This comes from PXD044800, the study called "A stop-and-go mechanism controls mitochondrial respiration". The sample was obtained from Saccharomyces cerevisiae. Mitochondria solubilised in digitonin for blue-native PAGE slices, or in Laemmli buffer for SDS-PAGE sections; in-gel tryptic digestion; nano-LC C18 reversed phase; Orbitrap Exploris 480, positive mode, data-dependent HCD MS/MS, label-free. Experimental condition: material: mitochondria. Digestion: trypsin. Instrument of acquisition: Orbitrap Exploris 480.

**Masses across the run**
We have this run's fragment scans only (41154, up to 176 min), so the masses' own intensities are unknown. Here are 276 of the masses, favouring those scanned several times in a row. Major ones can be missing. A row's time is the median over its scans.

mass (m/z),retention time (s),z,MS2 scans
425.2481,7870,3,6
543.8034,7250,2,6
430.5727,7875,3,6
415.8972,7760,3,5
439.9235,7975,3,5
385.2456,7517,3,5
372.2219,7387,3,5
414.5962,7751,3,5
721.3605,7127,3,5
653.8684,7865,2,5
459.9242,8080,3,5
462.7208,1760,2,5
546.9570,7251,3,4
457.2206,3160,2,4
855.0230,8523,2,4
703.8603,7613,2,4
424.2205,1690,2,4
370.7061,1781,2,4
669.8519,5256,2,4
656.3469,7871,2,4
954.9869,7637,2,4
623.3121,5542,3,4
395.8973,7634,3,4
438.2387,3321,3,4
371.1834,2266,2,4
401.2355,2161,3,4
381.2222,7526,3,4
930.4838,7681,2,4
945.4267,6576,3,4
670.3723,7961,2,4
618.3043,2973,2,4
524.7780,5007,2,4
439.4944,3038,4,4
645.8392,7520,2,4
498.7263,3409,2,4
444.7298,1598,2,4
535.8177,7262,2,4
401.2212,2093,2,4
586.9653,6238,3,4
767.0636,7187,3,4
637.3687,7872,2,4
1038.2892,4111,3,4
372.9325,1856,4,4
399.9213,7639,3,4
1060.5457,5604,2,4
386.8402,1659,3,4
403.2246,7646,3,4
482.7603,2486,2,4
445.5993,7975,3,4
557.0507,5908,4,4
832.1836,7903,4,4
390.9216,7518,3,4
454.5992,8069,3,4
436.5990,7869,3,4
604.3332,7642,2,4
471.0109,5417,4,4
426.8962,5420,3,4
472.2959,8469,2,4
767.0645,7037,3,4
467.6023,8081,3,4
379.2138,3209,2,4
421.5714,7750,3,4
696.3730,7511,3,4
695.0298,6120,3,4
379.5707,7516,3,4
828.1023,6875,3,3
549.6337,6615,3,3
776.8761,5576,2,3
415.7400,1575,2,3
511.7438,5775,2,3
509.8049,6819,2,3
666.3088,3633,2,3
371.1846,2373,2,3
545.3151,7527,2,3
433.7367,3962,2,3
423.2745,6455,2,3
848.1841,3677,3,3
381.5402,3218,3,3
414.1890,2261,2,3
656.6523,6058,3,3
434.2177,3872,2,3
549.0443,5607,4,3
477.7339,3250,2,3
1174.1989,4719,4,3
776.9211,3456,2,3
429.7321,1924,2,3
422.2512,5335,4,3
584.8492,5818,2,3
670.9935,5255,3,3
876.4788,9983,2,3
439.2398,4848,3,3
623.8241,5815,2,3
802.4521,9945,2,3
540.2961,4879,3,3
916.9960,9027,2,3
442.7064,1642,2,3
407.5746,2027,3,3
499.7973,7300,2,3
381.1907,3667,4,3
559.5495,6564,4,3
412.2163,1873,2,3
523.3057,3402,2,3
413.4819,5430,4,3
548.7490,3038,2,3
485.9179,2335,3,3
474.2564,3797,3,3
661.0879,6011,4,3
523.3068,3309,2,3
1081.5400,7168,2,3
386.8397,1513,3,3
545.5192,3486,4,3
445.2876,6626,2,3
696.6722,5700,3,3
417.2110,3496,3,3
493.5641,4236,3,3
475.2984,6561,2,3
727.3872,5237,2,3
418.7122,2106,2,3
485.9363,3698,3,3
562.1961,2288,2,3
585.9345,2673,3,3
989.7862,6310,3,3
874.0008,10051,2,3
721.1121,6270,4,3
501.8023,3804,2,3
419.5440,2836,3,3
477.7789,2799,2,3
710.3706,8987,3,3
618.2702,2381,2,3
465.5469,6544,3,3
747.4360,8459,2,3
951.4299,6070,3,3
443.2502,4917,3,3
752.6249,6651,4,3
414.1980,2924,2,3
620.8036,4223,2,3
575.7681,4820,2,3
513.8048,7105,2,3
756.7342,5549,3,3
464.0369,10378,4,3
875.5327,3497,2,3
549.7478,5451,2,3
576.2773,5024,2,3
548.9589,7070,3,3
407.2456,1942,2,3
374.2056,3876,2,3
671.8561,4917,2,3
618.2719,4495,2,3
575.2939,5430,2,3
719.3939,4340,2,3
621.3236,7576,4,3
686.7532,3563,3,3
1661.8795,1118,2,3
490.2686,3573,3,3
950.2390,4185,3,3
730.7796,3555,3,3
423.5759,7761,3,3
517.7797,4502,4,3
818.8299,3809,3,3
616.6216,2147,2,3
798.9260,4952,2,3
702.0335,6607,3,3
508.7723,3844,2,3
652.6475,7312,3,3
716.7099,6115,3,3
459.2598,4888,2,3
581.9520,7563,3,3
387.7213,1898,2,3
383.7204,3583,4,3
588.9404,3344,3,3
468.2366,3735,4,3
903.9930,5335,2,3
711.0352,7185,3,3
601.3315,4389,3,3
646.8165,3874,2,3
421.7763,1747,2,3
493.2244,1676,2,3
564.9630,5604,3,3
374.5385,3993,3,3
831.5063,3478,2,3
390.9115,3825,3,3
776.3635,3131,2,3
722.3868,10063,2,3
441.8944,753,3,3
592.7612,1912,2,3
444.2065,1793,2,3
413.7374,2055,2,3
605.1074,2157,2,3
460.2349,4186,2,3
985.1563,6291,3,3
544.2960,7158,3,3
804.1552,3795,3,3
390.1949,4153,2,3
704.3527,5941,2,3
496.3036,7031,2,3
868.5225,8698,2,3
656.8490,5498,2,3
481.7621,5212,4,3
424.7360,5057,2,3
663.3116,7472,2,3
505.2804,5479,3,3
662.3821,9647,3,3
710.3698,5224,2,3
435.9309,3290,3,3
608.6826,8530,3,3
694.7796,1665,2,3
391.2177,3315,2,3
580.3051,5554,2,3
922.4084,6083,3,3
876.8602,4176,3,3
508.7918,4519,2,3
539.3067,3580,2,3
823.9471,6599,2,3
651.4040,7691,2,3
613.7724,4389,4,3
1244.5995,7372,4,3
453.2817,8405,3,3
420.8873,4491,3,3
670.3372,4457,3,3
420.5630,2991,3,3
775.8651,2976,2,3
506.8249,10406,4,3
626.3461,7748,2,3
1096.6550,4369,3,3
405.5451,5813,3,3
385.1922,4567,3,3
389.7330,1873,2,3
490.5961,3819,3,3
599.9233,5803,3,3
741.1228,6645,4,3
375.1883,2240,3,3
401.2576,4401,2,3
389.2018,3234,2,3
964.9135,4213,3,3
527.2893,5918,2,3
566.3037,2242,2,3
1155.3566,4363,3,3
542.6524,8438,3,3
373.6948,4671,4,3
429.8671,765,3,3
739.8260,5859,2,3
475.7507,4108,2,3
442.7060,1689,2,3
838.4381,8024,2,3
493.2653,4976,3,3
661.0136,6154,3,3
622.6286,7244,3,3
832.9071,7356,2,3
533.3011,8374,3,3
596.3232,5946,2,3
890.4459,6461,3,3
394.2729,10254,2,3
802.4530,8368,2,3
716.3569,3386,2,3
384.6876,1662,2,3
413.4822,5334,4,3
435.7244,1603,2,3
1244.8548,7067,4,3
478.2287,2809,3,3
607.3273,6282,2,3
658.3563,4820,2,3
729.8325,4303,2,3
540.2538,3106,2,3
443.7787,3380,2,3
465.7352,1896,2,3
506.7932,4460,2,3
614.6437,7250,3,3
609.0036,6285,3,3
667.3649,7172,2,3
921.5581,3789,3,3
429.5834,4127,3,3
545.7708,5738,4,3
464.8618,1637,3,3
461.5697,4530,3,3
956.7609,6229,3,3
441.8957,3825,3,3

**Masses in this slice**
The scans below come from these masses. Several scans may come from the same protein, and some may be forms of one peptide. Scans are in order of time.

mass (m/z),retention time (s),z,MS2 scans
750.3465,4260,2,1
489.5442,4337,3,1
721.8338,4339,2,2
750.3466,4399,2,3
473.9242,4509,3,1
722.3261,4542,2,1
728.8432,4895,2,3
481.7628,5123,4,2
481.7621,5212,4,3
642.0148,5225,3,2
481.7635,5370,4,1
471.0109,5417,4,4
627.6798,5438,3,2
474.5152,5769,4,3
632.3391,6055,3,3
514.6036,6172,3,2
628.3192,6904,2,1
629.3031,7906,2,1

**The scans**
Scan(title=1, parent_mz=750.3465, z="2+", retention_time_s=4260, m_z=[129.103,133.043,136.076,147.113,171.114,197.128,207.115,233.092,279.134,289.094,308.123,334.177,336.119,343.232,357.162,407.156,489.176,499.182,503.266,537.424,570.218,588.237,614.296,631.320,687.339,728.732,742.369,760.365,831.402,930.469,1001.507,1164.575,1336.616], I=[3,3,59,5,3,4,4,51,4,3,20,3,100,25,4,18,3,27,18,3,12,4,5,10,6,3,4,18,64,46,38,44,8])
Best candidate: YD(cam)YAVAEQC(cam)PVK (confidence 85%)
What each peak is:
  129.103 y1-H2O
  133.043 immonium C(cam)
  136.076 immonium Y
  147.113 y1
  171.114 int(AV)
  197.128 int(PV)
  289.094 int(QC(cam))
  308.123 a2
  334.177 int(YAV)
  336.119 b2
  343.232 y3
  407.156 int(D(cam)YA)
  489.176 int(AEQC(cam))
  499.182 b3
  503.266 y4
  570.218 b4
  614.296 y5-NH3
  631.320 y5
  760.365 y6
  831.402 y7
  930.469 y8
  1001.507 y9
  1164.575 y10
  1336.616 y11

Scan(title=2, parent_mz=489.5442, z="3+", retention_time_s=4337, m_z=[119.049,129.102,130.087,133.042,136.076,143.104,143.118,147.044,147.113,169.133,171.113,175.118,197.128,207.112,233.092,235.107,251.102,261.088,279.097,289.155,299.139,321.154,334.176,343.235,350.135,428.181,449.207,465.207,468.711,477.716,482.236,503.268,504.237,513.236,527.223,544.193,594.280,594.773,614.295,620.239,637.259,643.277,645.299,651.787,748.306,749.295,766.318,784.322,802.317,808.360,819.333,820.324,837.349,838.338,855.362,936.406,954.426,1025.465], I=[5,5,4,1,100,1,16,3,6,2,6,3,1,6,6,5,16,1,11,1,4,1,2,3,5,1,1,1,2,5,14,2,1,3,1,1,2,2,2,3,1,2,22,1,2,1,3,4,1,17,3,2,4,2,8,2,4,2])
Compared with scan 1, this peptide measures about 33.07 Da lighter. The peaks in common include that scan's y1, y3 and y4.
Best candidate: YDYAVAEQC(cam)PVK + an aluminium ion in place of three protons (+23.958 Da) (site open) (confidence 90%)
What each peak is:
  129.102 y1-H2O
  130.087 y1-NH3
  133.042 immonium C(cam)
  136.076 immonium Y
  143.118 int(AV-CO)
  147.113 y1
  169.133 int(PV-CO)
  171.113 int(AV)
  197.128 int(PV)
  207.112 int(YA-CO)
  235.107 int(YA)
  251.102 a2
  261.088 b2-H2O
  279.097 b2
  334.176 int(YAV)
  343.235 y3
  350.135 int(DYA)
  428.181 y7++
  468.711 y8-H2O++
  477.716 y8++
  503.268 y4
  504.237 y9-H2O++
  513.236 y9++
  594.773 y10++
  614.295 y5-NH3
  643.277 y11-H2O++
  766.318 y6-H2O
  784.322 y6
  837.349 y7-H2O
  838.338 y7-NH3
  855.362 y7
  936.406 y8-H2O
  954.426 y8
  1025.465 y9

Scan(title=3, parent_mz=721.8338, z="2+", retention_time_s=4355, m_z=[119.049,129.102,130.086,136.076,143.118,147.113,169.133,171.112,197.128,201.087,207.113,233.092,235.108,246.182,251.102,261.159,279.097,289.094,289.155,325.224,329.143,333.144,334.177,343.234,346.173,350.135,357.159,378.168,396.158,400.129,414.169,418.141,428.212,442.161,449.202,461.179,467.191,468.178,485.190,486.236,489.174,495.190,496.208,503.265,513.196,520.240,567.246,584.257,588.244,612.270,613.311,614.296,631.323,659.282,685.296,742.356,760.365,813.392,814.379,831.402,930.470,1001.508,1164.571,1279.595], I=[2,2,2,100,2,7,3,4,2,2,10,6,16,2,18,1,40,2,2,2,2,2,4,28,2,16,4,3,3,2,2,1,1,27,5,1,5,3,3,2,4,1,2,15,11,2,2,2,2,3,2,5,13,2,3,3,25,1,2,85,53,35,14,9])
Against scan 1, this peptide measures about 57.03 Da lighter. The peaks in common include that scan's y3, y4, y5, y6, y7, y8, y9 and y10. Shifted by that mass: that scan's b2 to 279.097, b3 to 442.161, b4 to 513.196, y11 to 1279.595.
Best candidate: YDYAVAEQC(cam)PVK (confidence 99%)
What each peak is:
  129.102 y1-H2O
  130.086 y1-NH3
  136.076 immonium Y
  143.118 int(AV-CO)
  147.113 y1
  169.133 int(PV-CO)
  171.112 int(AV)
  197.128 int(PV)
  201.087 int(AE)
  207.113 int(YA-CO)
  235.108 int(YA)
  246.182 y2
  251.102 a2
  279.097 b2
  289.094 int(QC(cam))
  325.224 y3-H2O
  329.143 int(AEQ)
  334.177 int(YAV)
  343.234 y3
  350.135 int(DYA)
  357.159 int(C(cam)PV)
  400.129 int(EQC(cam)-H2O)
  414.169 a3
  418.141 int(EQC(cam))
  428.212 int(VAEQ)
  442.161 b3
  449.202 int(DYAV)
  486.236 y4-NH3
  489.174 int(AEQC(cam))
  495.190 b4-H2O
  503.265 y4
  513.196 b4
  612.270 b5
  614.296 y5-NH3
  631.323 y5
  742.356 y6-H2O
  760.365 y6
  813.392 y7-H2O
  814.379 y7-NH3
  831.402 y7
  930.470 y8
  1001.508 y9
  1164.571 y10
  1279.595 y11

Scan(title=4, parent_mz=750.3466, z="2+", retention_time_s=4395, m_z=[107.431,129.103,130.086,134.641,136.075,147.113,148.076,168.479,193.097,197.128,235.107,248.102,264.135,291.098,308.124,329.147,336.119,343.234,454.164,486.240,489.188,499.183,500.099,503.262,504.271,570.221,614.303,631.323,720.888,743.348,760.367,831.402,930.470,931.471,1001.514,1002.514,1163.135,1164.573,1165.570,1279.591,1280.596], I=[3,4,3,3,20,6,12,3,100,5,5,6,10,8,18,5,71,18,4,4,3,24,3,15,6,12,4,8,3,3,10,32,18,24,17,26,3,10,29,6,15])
Same precursor as scan 1, but 2 min later. A modification may sit on another residue here, which would move the fragments between the two sites. Shared peaks include that scan's y3, y4, y5, y6, y7, y8, y9 and y10.
Best candidate: (cam)-YDYAVAEQC(cam)PVK (confidence 85%)
What each peak is:
  129.103 y1-H2O
  130.086 y1-NH3
  136.075 immonium Y
  147.113 y1
  193.097 a1
  197.128 int(PV)
  235.107 int(YA)
  308.124 a2
  329.147 int(AEQ)
  336.119 b2
  343.234 y3
  486.240 y4-NH3
  499.183 b3
  503.262 y4
  570.221 b4
  614.303 y5-NH3
  631.323 y5
  760.367 y6
  831.402 y7
  930.470 y8
  1001.514 y9
  1164.573 y10
  1279.591 y11

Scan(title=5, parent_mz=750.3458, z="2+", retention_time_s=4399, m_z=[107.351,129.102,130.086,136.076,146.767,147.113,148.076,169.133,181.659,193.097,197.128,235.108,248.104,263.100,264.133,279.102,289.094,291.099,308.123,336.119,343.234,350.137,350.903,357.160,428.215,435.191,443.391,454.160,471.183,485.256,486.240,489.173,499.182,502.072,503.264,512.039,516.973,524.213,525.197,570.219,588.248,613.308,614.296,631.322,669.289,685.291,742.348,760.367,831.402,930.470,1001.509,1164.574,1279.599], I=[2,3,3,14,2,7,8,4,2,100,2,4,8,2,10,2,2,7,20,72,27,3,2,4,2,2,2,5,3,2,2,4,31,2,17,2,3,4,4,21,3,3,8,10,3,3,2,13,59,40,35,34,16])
The same precursor as scan 1, but 2 min later. A modification may sit on another residue here, which would move the fragments between the two sites. The peaks in common include that scan's y3, y4, y5, y6, y7, y8, y9 and y10.
Best candidate: (cam)-YDYAVAEQC(cam)PVK (confidence 85%)
What each peak is:
  129.102 y1-H2O
  130.086 y1-NH3
  136.076 immonium Y
  147.113 y1
  169.133 int(PV-CO)
  193.097 a1
  197.128 int(PV)
  235.108 int(YA)
  289.094 int(QC(cam))
  308.123 a2
  336.119 b2
  343.234 y3
  350.137 int(DYA)
  357.160 int(C(cam)PV)
  428.215 int(VAEQ)
  471.183 a3
  485.256 y4-H2O
  486.240 y4-NH3
  489.173 int(AEQC(cam))
  499.182 b3
  503.264 y4
  570.219 b4
  614.296 y5-NH3
  631.322 y5
  669.289 b5
  742.348 y6-H2O
  760.367 y6
  831.402 y7
  930.470 y8
  1001.509 y9
  1164.574 y10
  1279.599 y11

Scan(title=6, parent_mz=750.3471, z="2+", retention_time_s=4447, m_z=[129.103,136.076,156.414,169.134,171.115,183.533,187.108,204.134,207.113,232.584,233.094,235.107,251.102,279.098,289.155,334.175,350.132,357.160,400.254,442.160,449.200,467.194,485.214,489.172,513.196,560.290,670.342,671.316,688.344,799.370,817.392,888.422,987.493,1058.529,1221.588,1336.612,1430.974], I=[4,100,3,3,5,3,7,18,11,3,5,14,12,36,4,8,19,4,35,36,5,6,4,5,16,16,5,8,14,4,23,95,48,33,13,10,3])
Best candidate: no peptide assigned

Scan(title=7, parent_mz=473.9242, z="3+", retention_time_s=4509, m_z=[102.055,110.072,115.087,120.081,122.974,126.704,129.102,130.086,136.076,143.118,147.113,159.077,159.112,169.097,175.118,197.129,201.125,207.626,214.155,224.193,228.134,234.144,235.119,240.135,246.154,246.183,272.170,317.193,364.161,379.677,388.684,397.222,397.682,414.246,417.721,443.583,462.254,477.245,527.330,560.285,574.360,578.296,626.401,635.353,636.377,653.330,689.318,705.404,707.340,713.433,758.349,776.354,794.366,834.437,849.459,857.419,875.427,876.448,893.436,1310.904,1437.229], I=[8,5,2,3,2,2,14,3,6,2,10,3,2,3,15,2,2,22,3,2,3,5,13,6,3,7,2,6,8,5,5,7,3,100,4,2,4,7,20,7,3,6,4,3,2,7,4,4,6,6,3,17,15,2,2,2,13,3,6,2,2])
Best candidate: PHELTESVLPAAR (confidence 99%)
What each peak is:
  102.055 immonium E
  110.072 immonium H
  169.097 int(PA)
  175.118 y1
  207.626 y4++
  235.119 b2
  240.135 int(PAA)
  246.154 y2
  317.193 y3
  364.161 b3
  388.684 b7-H2O++
  397.222 y4-NH3
  414.246 y4
  477.245 b4
  527.330 y5
  560.285 b5-H2O
  578.296 b5
  626.401 y6
  689.318 b6-H2O
  707.340 b6
  713.433 y7
  776.354 b7-H2O
  794.366 b7
  875.427 b8-H2O
  893.436 b8

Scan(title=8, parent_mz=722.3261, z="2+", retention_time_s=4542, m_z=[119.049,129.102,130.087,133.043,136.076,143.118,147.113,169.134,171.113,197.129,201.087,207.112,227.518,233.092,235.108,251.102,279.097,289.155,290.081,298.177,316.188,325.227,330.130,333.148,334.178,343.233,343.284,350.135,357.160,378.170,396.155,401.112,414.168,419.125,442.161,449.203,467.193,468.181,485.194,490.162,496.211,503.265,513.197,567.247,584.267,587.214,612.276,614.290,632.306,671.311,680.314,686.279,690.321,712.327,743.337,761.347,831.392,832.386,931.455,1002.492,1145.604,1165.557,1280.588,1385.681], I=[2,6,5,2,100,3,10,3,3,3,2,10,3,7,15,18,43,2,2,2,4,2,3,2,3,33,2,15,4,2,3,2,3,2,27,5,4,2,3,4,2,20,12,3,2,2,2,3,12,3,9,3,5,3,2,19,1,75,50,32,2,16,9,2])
Against scan 3, this peptide measures about 0.98 Da heavier. Recurring here: scan 3's b2, b3, b4, y1, y3 and y4. Moved by the same mass: scan 3's y5 to 632.306, y6 to 761.347, y7 to 832.386, y8 to 931.455, y9 to 1002.492.
Best candidate: YDYAVAEQ(deam)C(cam)PVK (confidence 99%)
What each peak is:
  129.102 y1-H2O
  130.087 y1-NH3
  133.043 immonium C(cam)
  136.076 immonium Y
  143.118 int(AV-CO)
  147.113 y1
  169.134 int(PV-CO)
  171.113 int(AV)
  197.129 int(PV)
  201.087 int(AE)
  207.112 int(YA-CO)
  235.108 int(YA)
  251.102 a2
  279.097 b2
  290.081 int(Q(deam)C(cam))
  330.130 int(AEQ(deam))
  334.178 int(YAV)
  343.233 y3
  350.135 int(DYA)
  357.160 int(C(cam)PV)
  401.112 int(EQ(deam)C(cam)-H2O)
  414.168 a3
  419.125 int(EQ(deam)C(cam))
  442.161 b3
  449.203 int(DYAV)
  490.162 int(AEQ(deam)C(cam))
  503.265 y4
  513.197 b4
  632.306 y5
  743.337 y6-H2O
  761.347 y6
  832.386 y7
  931.455 y8
  1002.492 y9
  1165.557 y10
  1280.588 y11

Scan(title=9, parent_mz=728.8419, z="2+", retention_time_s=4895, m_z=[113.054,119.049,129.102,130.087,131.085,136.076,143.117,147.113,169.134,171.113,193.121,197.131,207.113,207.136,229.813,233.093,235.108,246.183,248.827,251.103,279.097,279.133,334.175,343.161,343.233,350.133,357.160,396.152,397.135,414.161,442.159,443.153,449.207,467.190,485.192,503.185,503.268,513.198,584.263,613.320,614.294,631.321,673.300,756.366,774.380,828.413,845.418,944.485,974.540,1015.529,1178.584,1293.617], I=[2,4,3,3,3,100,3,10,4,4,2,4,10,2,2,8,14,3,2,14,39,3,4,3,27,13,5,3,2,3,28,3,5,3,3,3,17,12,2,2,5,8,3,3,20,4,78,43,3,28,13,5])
Relative to scan 3, this peptide measures about 14.02 Da heavier. Shared peaks include that scan's b2, b3, b4, y1, y2, y3, y4 and y5. Shifted by that mass: that scan's y6 to 774.380, y7 to 845.418, y8 to 944.485, y9 to 1015.529, y10 to 1178.584.
Best candidate: YDYAVAE(me)QC(cam)PVK (confidence 90%)
What each peak is:
  129.102 y1-H2O
  130.087 y1-NH3
  136.076 immonium Y
  143.117 int(AV-CO)
  147.113 y1
  171.113 int(AV)
  207.113 int(YA-CO)
  235.108 int(YA)
  246.183 y2
  251.103 a2
  279.097 b2
  334.175 int(YAV)
  343.161 int(AE(me)Q)
  343.233 y3
  350.133 int(DYA)
  357.160 int(C(cam)PV)
  414.161 a3
  442.159 b3
  503.268 y4
  513.198 b4
  614.294 y5-NH3
  631.321 y5
  756.366 y6-H2O
  774.380 y6
  845.418 y7
  944.485 y8
  1015.529 y9
  1178.584 y10
  1293.617 y11

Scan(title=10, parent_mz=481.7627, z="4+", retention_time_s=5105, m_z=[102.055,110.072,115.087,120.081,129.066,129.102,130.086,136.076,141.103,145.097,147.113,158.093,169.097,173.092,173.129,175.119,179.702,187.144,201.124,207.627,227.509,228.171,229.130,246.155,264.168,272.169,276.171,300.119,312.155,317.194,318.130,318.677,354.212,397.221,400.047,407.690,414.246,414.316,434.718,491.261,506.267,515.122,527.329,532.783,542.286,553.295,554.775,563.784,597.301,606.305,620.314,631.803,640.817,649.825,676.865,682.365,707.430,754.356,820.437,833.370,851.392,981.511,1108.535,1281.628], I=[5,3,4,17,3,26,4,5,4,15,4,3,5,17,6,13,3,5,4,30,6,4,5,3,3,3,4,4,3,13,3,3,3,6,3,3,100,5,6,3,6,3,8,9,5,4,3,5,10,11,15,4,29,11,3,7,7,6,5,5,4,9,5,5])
Best candidate: TAFKPHE(cam)LTESVLPAAR (confidence 35%); TAFK(cam)PHELTESVLPAAR (confidence 20%); TAFKPH(cam)ELTESVLPAAR (confidence 15%)
What each peak is, assuming the first:
  102.055 immonium E
  110.072 immonium H
  120.081 immonium F
  141.103 int(PA-CO)
  145.097 a2
  158.093 y1-NH3
  169.097 int(PA)
  173.092 b2
  175.119 y1
  207.627 y4++
  229.130 y2-NH3
  246.155 y2
  264.168 y5++
  276.171 int(FK)
  300.119 int(TES-H2O)
  317.194 y3
  318.130 int(TES)
  397.221 y4-NH3
  414.246 y4
  434.718 b7++
  491.261 b8++
  527.329 y5
  532.783 b9-H2O++
  597.301 b10-H2O++
  606.305 b10++
  640.817 b11-H2O++
  649.825 b11++
  682.365 b6
  981.511 b8

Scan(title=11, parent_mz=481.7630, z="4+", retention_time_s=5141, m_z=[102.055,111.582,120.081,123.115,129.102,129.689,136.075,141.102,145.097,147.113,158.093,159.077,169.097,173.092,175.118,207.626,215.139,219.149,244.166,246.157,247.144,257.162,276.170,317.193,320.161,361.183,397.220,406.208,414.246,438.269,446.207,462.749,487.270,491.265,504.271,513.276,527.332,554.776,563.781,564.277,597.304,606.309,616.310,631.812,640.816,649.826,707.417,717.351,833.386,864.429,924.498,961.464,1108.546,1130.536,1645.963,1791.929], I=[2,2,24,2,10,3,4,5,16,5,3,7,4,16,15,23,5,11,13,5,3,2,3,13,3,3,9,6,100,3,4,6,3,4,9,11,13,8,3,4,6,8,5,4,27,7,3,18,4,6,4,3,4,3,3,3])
Against scan 7, this peptide measures about 504.27 Da heavier. The peaks in common include scan 7's y1, y2, y3, y4, y4++ and y5.
Best candidate: TAFKPHELTE(cam)SVLPAAR (confidence 90%)
What each peak is:
  102.055 immonium E
  120.081 immonium F
  141.102 int(PA-CO)
  145.097 a2
  158.093 y1-NH3
  169.097 int(PA)
  173.092 b2
  175.118 y1
  207.626 y4++
  215.139 int(LT)
  246.157 y2
  276.170 int(FK)
  317.193 y3
  320.161 b3
  397.220 y4-NH3
  406.208 b7++
  414.246 y4
  462.749 b8++
  504.271 b13+++
  513.276 b9++
  527.332 y5
  597.304 b10-H2O++
  606.309 b10++
  640.816 b11-H2O++
  649.826 b11++
  924.498 b8

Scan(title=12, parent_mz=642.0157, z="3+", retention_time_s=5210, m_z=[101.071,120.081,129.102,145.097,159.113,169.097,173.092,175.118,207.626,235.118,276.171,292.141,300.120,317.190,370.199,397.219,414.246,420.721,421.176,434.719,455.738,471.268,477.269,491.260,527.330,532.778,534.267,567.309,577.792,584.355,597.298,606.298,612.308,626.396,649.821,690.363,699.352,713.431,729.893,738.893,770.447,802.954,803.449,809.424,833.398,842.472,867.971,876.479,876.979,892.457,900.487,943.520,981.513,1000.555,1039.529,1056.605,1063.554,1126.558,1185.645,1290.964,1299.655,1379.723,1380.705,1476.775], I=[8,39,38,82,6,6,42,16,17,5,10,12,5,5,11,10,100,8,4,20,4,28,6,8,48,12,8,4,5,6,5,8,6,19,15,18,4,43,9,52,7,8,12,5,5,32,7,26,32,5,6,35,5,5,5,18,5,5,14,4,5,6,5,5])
The same neutral mass as scan 11, in a different charge state. A modification may sit on another residue here, which would move the fragments between the two sites. Shared peaks include scan 11's b2, b10++, b11++, y1, y3, y4, y4++ and y5.
Best candidate: TAFKPH(cam)ELTESVLPAAR (confidence 75%)
What each peak is:
  120.081 immonium F
  145.097 a2
  169.097 int(PA)
  173.092 b2
  175.118 y1
  207.626 y4++
  276.171 int(FK)
  292.141 int(PH(cam))
  317.190 y3
  370.199 b6++
  397.219 y4-NH3
  414.246 y4
  434.719 b7++
  491.260 b8++
  527.330 y5
  532.778 b9-H2O++
  534.267 int(PH(cam)EL)
  597.298 b10-H2O++
  606.298 b10++
  626.396 y6
  649.821 b11++
  690.363 y12++
  699.352 b12++
  713.431 y7
  729.893 y13-H2O++
  738.893 y13++
  842.472 y8
  867.971 y15-NH3++
  876.479 y15++
  876.979 y15++ 13C
  943.520 y9
  981.513 b8
  1056.605 y10
  1185.645 y11
  1379.723 y12
  1476.775 y13

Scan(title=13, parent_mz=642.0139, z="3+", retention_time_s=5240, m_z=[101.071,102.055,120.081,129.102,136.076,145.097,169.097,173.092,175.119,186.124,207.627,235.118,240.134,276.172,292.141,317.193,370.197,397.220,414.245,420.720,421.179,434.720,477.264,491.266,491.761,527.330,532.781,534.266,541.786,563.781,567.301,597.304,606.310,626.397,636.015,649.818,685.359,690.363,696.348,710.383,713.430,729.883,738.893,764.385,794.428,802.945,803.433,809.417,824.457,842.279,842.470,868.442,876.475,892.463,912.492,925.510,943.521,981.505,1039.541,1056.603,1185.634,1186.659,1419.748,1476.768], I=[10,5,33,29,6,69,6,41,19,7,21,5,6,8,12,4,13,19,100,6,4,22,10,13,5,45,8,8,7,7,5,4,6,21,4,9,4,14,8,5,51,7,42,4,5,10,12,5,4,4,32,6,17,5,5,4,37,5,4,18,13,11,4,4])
Same neutral mass as scan 11, at another charge, but 2 min later. A modification may sit on another residue here, which would move the fragments between the two sites. Recurring here: that scan's b2, b10++, b11++, y1, y3, y4, y4++ and y5.
Best candidate: TAFKPH(cam)ELTESVLPAAR (confidence 70%)
What each peak is:
  102.055 immonium E
  120.081 immonium F
  145.097 a2
  169.097 int(PA)
  173.092 b2
  175.119 y1
  207.627 y4++
  240.134 int(PAA)
  276.172 int(FK)
  292.141 int(PH(cam))
  317.193 y3
  370.197 b6++
  397.220 y4-NH3
  414.245 y4
  421.179 int(PH(cam)E)
  434.720 b7++
  491.266 b8++
  527.330 y5
  532.781 b9-H2O++
  534.266 int(PH(cam)EL)
  541.786 b9++
  567.301 int(FKPH(cam))
  597.304 b10-H2O++
  606.310 b10++
  626.397 y6
  636.015 prec-H2O+++
  649.818 b11++
  690.363 y12++
  713.430 y7
  729.883 y13-H2O++
  738.893 y13++
  794.428 y14-NH3++
  802.945 y14++
  824.457 y8-H2O
  842.470 y8
  876.475 y15++
  925.510 y9-H2O
  943.521 y9
  981.505 b8
  1056.603 y10
  1476.768 y13

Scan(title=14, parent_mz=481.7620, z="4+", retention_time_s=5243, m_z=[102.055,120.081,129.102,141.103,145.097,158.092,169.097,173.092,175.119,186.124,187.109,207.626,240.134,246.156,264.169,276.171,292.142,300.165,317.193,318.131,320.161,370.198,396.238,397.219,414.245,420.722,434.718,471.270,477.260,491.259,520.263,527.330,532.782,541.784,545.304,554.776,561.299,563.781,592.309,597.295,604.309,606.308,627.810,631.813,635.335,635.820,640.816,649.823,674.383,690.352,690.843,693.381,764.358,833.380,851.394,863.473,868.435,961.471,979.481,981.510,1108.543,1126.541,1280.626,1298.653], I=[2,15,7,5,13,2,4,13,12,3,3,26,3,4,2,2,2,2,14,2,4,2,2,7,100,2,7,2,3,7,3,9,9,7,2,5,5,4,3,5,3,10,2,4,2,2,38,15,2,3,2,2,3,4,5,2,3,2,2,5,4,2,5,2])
Best candidate: TAFKPH(cam)ELTESVLPAAR (confidence 50%); TAFK(cam)PHELTESVLPAAR (confidence 40%)
What each peak is, assuming the first:
  102.055 immonium E
  120.081 immonium F
  141.103 int(PA-CO)
  145.097 a2
  158.092 y1-NH3
  169.097 int(PA)
  173.092 b2
  175.119 y1
  187.109 int(SV)
  207.626 y4++
  240.134 int(PAA)
  246.156 y2
  264.169 y5++
  276.171 int(FK)
  292.142 int(PH(cam))
  300.165 y3-NH3
  317.193 y3
  318.131 int(TES)
  320.161 b3
  370.198 b6++
  396.238 y4-H2O
  397.219 y4-NH3
  414.245 y4
  434.718 b7++
  477.260 prec-H2O++++
  491.259 b8++
  527.330 y5
  532.782 b9-H2O++
  541.784 b9++
  545.304 b5
  597.295 b10-H2O++
  606.308 b10++
  640.816 b11-H2O++
  649.823 b11++
  690.352 b12-H2O++
  690.843 b12-NH3++
  764.358 int(PH(cam)ELTE)
  868.435 b7
  981.510 b8
  1280.626 b11-H2O

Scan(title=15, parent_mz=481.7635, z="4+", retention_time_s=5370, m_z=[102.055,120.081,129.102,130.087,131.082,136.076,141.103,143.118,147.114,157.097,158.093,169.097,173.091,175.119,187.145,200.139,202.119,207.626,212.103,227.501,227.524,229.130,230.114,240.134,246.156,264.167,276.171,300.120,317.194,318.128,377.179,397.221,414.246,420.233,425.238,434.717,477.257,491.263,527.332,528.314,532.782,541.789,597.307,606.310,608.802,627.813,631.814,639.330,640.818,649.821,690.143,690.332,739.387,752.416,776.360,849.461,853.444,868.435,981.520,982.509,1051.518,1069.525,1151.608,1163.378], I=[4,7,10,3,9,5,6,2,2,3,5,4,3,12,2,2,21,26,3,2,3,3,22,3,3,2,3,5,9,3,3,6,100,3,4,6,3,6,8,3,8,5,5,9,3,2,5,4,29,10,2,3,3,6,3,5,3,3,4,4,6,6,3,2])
Same precursor as scan 11, but 4 min later. A modification may sit on another residue here, which would move the fragments between the two sites. The peaks in common include scan 11's b10++, b11++, y1, y2, y3, y4, y4++ and y5.
Best candidate: (cam)-TAFKPHELTESVLPAAR (confidence 65%)
What each peak is:
  102.055 immonium E
  120.081 immonium F
  131.082 a1
  141.103 int(PA-CO)
  158.093 y1-NH3
  169.097 int(PA)
  175.119 y1
  202.119 a2
  207.626 y4++
  212.103 b2-H2O
  229.130 y2-NH3
  230.114 b2
  240.134 int(PAA)
  246.156 y2
  264.167 y5++
  276.171 int(FK)
  300.120 int(TES-H2O)
  317.194 y3
  318.128 int(TES)
  377.179 b3
  397.221 y4-NH3
  414.246 y4
  434.717 b7++
  477.257 prec-H2O++++
  491.263 b8++
  527.332 y5
  532.782 b9-H2O++
  541.789 b9++
  597.307 b10-H2O++
  606.310 b10++
  640.818 b11-H2O++
  649.821 b11++
  739.387 b6
  868.435 b7
  981.520 b8

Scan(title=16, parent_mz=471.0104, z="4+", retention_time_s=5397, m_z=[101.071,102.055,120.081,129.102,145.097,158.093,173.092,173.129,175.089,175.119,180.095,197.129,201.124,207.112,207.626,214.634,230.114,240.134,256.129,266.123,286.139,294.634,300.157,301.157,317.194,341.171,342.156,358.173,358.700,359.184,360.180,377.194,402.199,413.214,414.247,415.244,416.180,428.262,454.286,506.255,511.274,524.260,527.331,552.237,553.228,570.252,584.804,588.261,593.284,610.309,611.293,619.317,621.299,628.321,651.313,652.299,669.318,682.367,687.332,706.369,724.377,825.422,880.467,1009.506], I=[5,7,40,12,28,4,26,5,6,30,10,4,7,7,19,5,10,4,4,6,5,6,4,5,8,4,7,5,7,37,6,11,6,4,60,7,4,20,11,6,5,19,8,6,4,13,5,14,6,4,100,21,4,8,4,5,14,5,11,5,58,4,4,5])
Relative to scan 11, this peptide measures about 43.01 Da lighter. The peaks in common include scan 11's b2, y1, y3, y4, y4++ and y5. Shifted by that mass, divided by the ion's charge: that scan's b10++ to 584.804, b11++ to 628.321.
Best candidate: TAFKPHE(me)LTESVLPAAR (confidence 85%)
What each peak is:
  102.055 immonium E
  120.081 immonium F
  145.097 a2
  158.093 y1-NH3
  173.092 b2
  175.119 y1
  207.626 y4++
  240.134 int(PAA)
  317.194 y3
  413.214 b7++
  414.247 y4
  511.274 b9-H2O++
  527.331 y5
  584.804 b10++
  619.317 b11-H2O++
  628.321 b11++
  682.367 b6
  825.422 b7

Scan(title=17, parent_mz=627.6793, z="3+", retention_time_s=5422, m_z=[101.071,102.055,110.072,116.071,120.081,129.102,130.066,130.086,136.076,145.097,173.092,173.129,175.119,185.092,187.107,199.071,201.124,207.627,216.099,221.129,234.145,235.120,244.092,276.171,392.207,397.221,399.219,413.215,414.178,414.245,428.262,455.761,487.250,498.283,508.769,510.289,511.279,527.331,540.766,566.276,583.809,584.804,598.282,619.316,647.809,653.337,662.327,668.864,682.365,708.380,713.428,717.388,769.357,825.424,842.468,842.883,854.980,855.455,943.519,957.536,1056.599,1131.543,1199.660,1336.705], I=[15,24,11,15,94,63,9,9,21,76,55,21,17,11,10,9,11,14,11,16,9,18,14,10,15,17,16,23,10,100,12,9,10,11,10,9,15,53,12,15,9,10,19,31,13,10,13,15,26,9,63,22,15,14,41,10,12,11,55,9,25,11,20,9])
The same neutral mass as scan 16, at another charge and at about the same time. Recurring here: scan 16's b6, b7, b7++, b10++, y1, y4, y4++ and y5.
Best candidate: TAFKPHE(me)LTESVLPAAR (confidence 90%)
What each peak is:
  102.055 immonium E
  110.072 immonium H
  120.081 immonium F
  145.097 a2
  173.092 b2
  175.119 y1
  187.107 int(SV)
  207.627 y4++
  235.120 int(PH)
  276.171 int(FK)
  397.221 y4-NH3
  413.215 b7++
  414.245 y4
  511.279 b9-H2O++
  527.331 y5
  584.804 b10++
  619.316 b11-H2O++
  668.864 y12++
  682.365 b6
  708.380 y13-H2O++
  713.428 y7
  717.388 y13++
  825.424 b7
  842.468 y8
  854.980 y15++
  943.519 y9
  1056.599 y10
  1199.660 y11

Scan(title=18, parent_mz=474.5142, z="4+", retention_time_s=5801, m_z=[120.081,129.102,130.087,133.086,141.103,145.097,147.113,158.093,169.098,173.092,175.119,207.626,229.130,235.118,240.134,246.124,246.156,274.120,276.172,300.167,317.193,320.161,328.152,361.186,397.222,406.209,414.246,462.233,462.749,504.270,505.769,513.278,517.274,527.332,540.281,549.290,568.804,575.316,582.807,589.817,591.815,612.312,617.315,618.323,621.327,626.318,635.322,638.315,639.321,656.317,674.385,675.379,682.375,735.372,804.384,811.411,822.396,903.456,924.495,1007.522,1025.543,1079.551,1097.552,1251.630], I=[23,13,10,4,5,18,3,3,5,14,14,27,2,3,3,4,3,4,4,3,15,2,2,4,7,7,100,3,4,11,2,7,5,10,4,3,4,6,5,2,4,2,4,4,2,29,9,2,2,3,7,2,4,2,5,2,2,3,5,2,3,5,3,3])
Best candidate: not identified

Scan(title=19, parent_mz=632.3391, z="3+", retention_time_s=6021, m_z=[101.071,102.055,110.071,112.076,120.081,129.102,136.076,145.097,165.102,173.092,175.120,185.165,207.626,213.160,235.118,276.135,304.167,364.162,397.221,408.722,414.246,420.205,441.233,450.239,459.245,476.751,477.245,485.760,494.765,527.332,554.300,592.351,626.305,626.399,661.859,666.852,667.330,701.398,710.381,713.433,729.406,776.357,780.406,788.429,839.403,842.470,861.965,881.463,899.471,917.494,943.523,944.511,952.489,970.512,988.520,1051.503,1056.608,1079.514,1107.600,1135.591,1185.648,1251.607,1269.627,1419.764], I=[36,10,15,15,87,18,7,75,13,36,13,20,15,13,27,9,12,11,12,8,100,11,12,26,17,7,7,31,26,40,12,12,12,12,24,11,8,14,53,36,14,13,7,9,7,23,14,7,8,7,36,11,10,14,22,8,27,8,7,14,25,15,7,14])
Against scan 11, the neutral mass is about 29.03 Da lighter. Shared peaks include that scan's b2, y1, y4, y4++ and y5.
Best candidate: TAFK(fo)PHELTESVLPAAR (confidence 90%)
What each peak is:
  102.055 immonium E
  110.071 immonium H
  120.081 immonium F
  145.097 a2
  173.092 b2
  175.120 y1
  185.165 int(VL-CO)
  207.626 y4++
  213.160 int(VL)
  235.118 int(PH)
  304.167 int(FK(fo))
  364.162 int(PHE)
  397.221 y4-NH3
  414.246 y4
  420.205 b7++
  476.751 b8++
  477.245 int(PHEL)
  527.332 y5
  626.305 b11-H2O++
  626.399 y6
  661.859 y12++
  710.381 y13++
  713.433 y7
  788.429 y14++
  839.403 b7
  842.470 y8
  861.965 y15++
  943.523 y9
  952.489 b8
  1056.608 y10
  1185.648 y11
  1251.607 b11-H2O
  1269.627 b11
  1419.764 y13

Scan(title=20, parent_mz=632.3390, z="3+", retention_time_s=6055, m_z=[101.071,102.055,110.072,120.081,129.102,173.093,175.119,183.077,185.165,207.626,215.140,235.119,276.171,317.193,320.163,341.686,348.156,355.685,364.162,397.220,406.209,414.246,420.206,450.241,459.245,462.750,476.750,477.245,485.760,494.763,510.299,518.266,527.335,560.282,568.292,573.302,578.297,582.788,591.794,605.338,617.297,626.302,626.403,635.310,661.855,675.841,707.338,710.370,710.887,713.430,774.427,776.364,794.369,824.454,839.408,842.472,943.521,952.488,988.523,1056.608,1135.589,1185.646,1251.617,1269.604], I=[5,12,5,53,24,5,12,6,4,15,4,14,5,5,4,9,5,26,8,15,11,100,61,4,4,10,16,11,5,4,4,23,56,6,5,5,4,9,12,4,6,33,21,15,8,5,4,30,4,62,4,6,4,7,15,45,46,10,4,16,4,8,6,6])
Same precursor as scan 19. A modification may sit on another residue here, which would move the fragments between the two sites. The peaks in common include that scan's y5, y6, y7, y8, y9, y10, y11 and y12++.
Best candidate: (fo)-TAFKPHELTESVLPAAR (confidence 85%)
What each peak is:
  102.055 a1
  110.072 immonium H
  120.081 immonium F
  173.093 a2
  175.119 y1
  183.077 b2-H2O
  207.626 y4++
  215.140 int(LT)
  235.119 int(PH)
  276.171 int(FK)
  317.193 y3
  320.163 a3
  348.156 b3
  355.685 b6++
  364.162 int(PHE)
  397.220 y4-NH3
  414.246 y4
  420.206 b7++
  476.750 b8++
  477.245 int(PHEL)
  510.299 y5-NH3
  518.266 b9-H2O++
  527.335 y5
  573.302 b5
  578.297 int(PHELT)
  582.788 b10-H2O++
  591.794 b10++
  626.302 b11-H2O++
  626.403 y6
  635.310 b11++
  661.855 y12++
  675.841 b12-H2O++
  707.338 int(PHELTE)
  713.430 y7
  774.427 y14++
  839.408 b7
  842.472 y8
  943.521 y9
  952.488 b8
  1056.608 y10
  1185.646 y11
  1269.604 b11

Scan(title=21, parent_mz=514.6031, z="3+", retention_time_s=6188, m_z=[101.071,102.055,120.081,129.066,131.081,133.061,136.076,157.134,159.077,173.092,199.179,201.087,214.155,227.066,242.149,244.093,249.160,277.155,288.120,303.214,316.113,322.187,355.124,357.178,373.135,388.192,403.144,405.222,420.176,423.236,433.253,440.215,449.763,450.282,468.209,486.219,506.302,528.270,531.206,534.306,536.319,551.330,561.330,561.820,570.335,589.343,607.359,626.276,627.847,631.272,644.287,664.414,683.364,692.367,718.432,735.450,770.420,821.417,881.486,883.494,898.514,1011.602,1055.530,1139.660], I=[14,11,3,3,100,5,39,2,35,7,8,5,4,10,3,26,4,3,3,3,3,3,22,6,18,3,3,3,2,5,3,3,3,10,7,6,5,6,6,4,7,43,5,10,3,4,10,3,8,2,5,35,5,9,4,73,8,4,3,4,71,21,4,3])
Best candidate: SAEDQLYAITFRK (confidence 99%)
What each peak is:
  101.071 immonium Q
  102.055 immonium E
  120.081 immonium F
  131.081 a2
  136.076 immonium Y
  159.077 b2
  173.092 int(AE-CO)
  201.087 int(AE)
  214.155 int(QL-CO)
  242.149 int(QL)
  244.093 int(DQ)
  249.160 int(LY-CO)
  277.155 int(LY)
  288.120 b3
  303.214 y2
  316.113 int(AED)
  355.124 int(EDQ-H2O)
  357.178 int(DQL)
  373.135 int(EDQ)
  403.144 b4
  405.222 int(TFR)
  433.253 y3-NH3
  449.763 y7++
  450.282 y3
  486.219 int(EDQL)
  506.302 y8++
  531.206 b5
  534.306 y4-NH3
  551.330 y4
  561.330 y9-H2O++
  561.820 y9-NH3++
  570.335 y9++
  626.276 b6-H2O
  627.847 y10++
  644.287 b6
  664.414 y5
  683.364 y11-H2O++
  692.367 y11++
  718.432 y6-NH3
  735.450 y6
  881.486 y7-NH3
  898.514 y7
  1011.602 y8
  1139.660 y9

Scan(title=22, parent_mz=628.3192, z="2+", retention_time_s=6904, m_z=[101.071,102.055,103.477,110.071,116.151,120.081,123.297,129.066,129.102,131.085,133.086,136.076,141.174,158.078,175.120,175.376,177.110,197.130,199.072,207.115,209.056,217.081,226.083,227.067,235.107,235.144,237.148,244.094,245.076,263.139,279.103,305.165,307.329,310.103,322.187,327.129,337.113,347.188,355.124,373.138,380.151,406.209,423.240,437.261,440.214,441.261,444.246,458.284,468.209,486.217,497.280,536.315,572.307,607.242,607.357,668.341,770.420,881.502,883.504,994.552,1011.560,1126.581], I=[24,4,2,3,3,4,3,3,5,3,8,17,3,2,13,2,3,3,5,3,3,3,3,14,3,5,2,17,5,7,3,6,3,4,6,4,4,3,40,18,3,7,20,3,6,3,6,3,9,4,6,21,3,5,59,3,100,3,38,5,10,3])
Best candidate: EDQLYAITFR (confidence 99%)
What each peak is:
  101.071 immonium Q
  102.055 a1
  120.081 immonium F
  136.076 immonium Y
  175.120 y1
  207.115 int(YA-CO)
  217.081 a2
  227.067 b2-H2O
  235.107 int(YA)
  244.094 int(DQ)
  245.076 b2
  305.165 y2-NH3
  322.187 y2
  355.124 b3-H2O
  373.138 b3
  406.209 y3-NH3
  423.240 y3
  468.209 b4-H2O
  486.217 b4
  497.280 y8-H2O++
  536.315 y4
  607.357 y5
  770.420 y6
  883.504 y7
  994.552 y8-NH3
  1011.560 y8
  1126.581 y9

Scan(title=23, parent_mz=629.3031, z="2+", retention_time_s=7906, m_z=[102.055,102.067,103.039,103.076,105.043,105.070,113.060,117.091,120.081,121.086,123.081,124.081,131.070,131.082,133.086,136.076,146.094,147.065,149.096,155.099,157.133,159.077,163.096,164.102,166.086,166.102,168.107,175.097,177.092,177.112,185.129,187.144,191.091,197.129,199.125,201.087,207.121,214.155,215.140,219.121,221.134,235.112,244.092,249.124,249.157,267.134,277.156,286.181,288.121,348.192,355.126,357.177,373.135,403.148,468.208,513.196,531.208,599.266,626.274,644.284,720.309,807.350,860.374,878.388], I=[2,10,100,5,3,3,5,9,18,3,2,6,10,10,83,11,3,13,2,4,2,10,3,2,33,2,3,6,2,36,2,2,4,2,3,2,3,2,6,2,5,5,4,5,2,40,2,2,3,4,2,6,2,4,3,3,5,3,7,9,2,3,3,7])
Against scan 21, this peptide measures about 284.20 Da lighter. The peaks in common include that scan's b2, b3, b4, b5 and b6. Shifted by that mass: that scan's y3 to 166.086 (y1 here), y4 to 267.134 (y2 here).
Best candidate: SAEDQLYAITF (confidence 99%)
What each peak is:
  102.055 immonium E
  120.081 immonium F
  121.086 immonium F 13C
  131.082 a2
  136.076 immonium Y
  159.077 b2
  166.086 y1
  249.124 y2-H2O
  267.134 y2
  288.121 b3
  348.192 int(LYA)
  355.126 int(EDQ-H2O)
  357.177 int(DQL)
  373.135 int(EDQ)
  403.148 b4
  513.196 b5-H2O
  531.208 b5
  626.274 b6-H2O
  644.284 b6
  807.350 b7
  860.374 b8-H2O
  878.388 b8

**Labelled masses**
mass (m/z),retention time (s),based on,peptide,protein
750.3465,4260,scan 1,YD(cam)YAVAEQC(cam)PVK,QCR2
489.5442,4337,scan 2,"YDYAVAEQC(cam)PVK plus an aluminium ion in place of three protons (+23.958 Da), site not determined",QCR2
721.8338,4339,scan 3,YDYAVAEQC(cam)PVK,QCR2
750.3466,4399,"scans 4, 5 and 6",(cam)-YDYAVAEQC(cam)PVK,QCR2
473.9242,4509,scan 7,PHELTESVLPAAR,QCR2
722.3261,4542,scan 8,YDYAVAEQ(deam)C(cam)PVK,QCR2
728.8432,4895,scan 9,YDYAVAE(me)QC(cam)PVK,QCR2
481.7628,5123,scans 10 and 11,TAFKPHELTE(cam)SVLPAAR,QCR2
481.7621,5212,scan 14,TAFKPH(cam)ELTESVLPAAR (site uncertain),QCR2
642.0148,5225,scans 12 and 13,TAFKPH(cam)ELTESVLPAAR (uncertain),"QCR2, if the peptide is right"
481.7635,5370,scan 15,(cam)-TAFKPHELTESVLPAAR (uncertain),"QCR2, if the peptide is right"
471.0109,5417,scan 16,TAFKPHE(me)LTESVLPAAR,QCR2
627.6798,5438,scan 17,TAFKPHE(me)LTESVLPAAR,QCR2
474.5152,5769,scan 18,unlabelled,-
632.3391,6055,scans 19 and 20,TAFK(fo)PHELTESVLPAAR,QCR2
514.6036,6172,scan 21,SAEDQLYAITFRK,QCR2
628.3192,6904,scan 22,EDQLYAITFR,QCR2
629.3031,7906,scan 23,SAEDQLYAITF,QCR2

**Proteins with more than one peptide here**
- Scans 1, 2, 3, 4, 5, 7, 8, 9, 11, 14, 16, 17, 19, 20, 21, 22 and 23: 6 peptides of Cytochrome b-c1 complex subunit 2, mitochondrial (QCR2, P07257). These scans cover residues 112-153 of its 368 residues. Scans 10, 12, 13 and 15 may belong here too.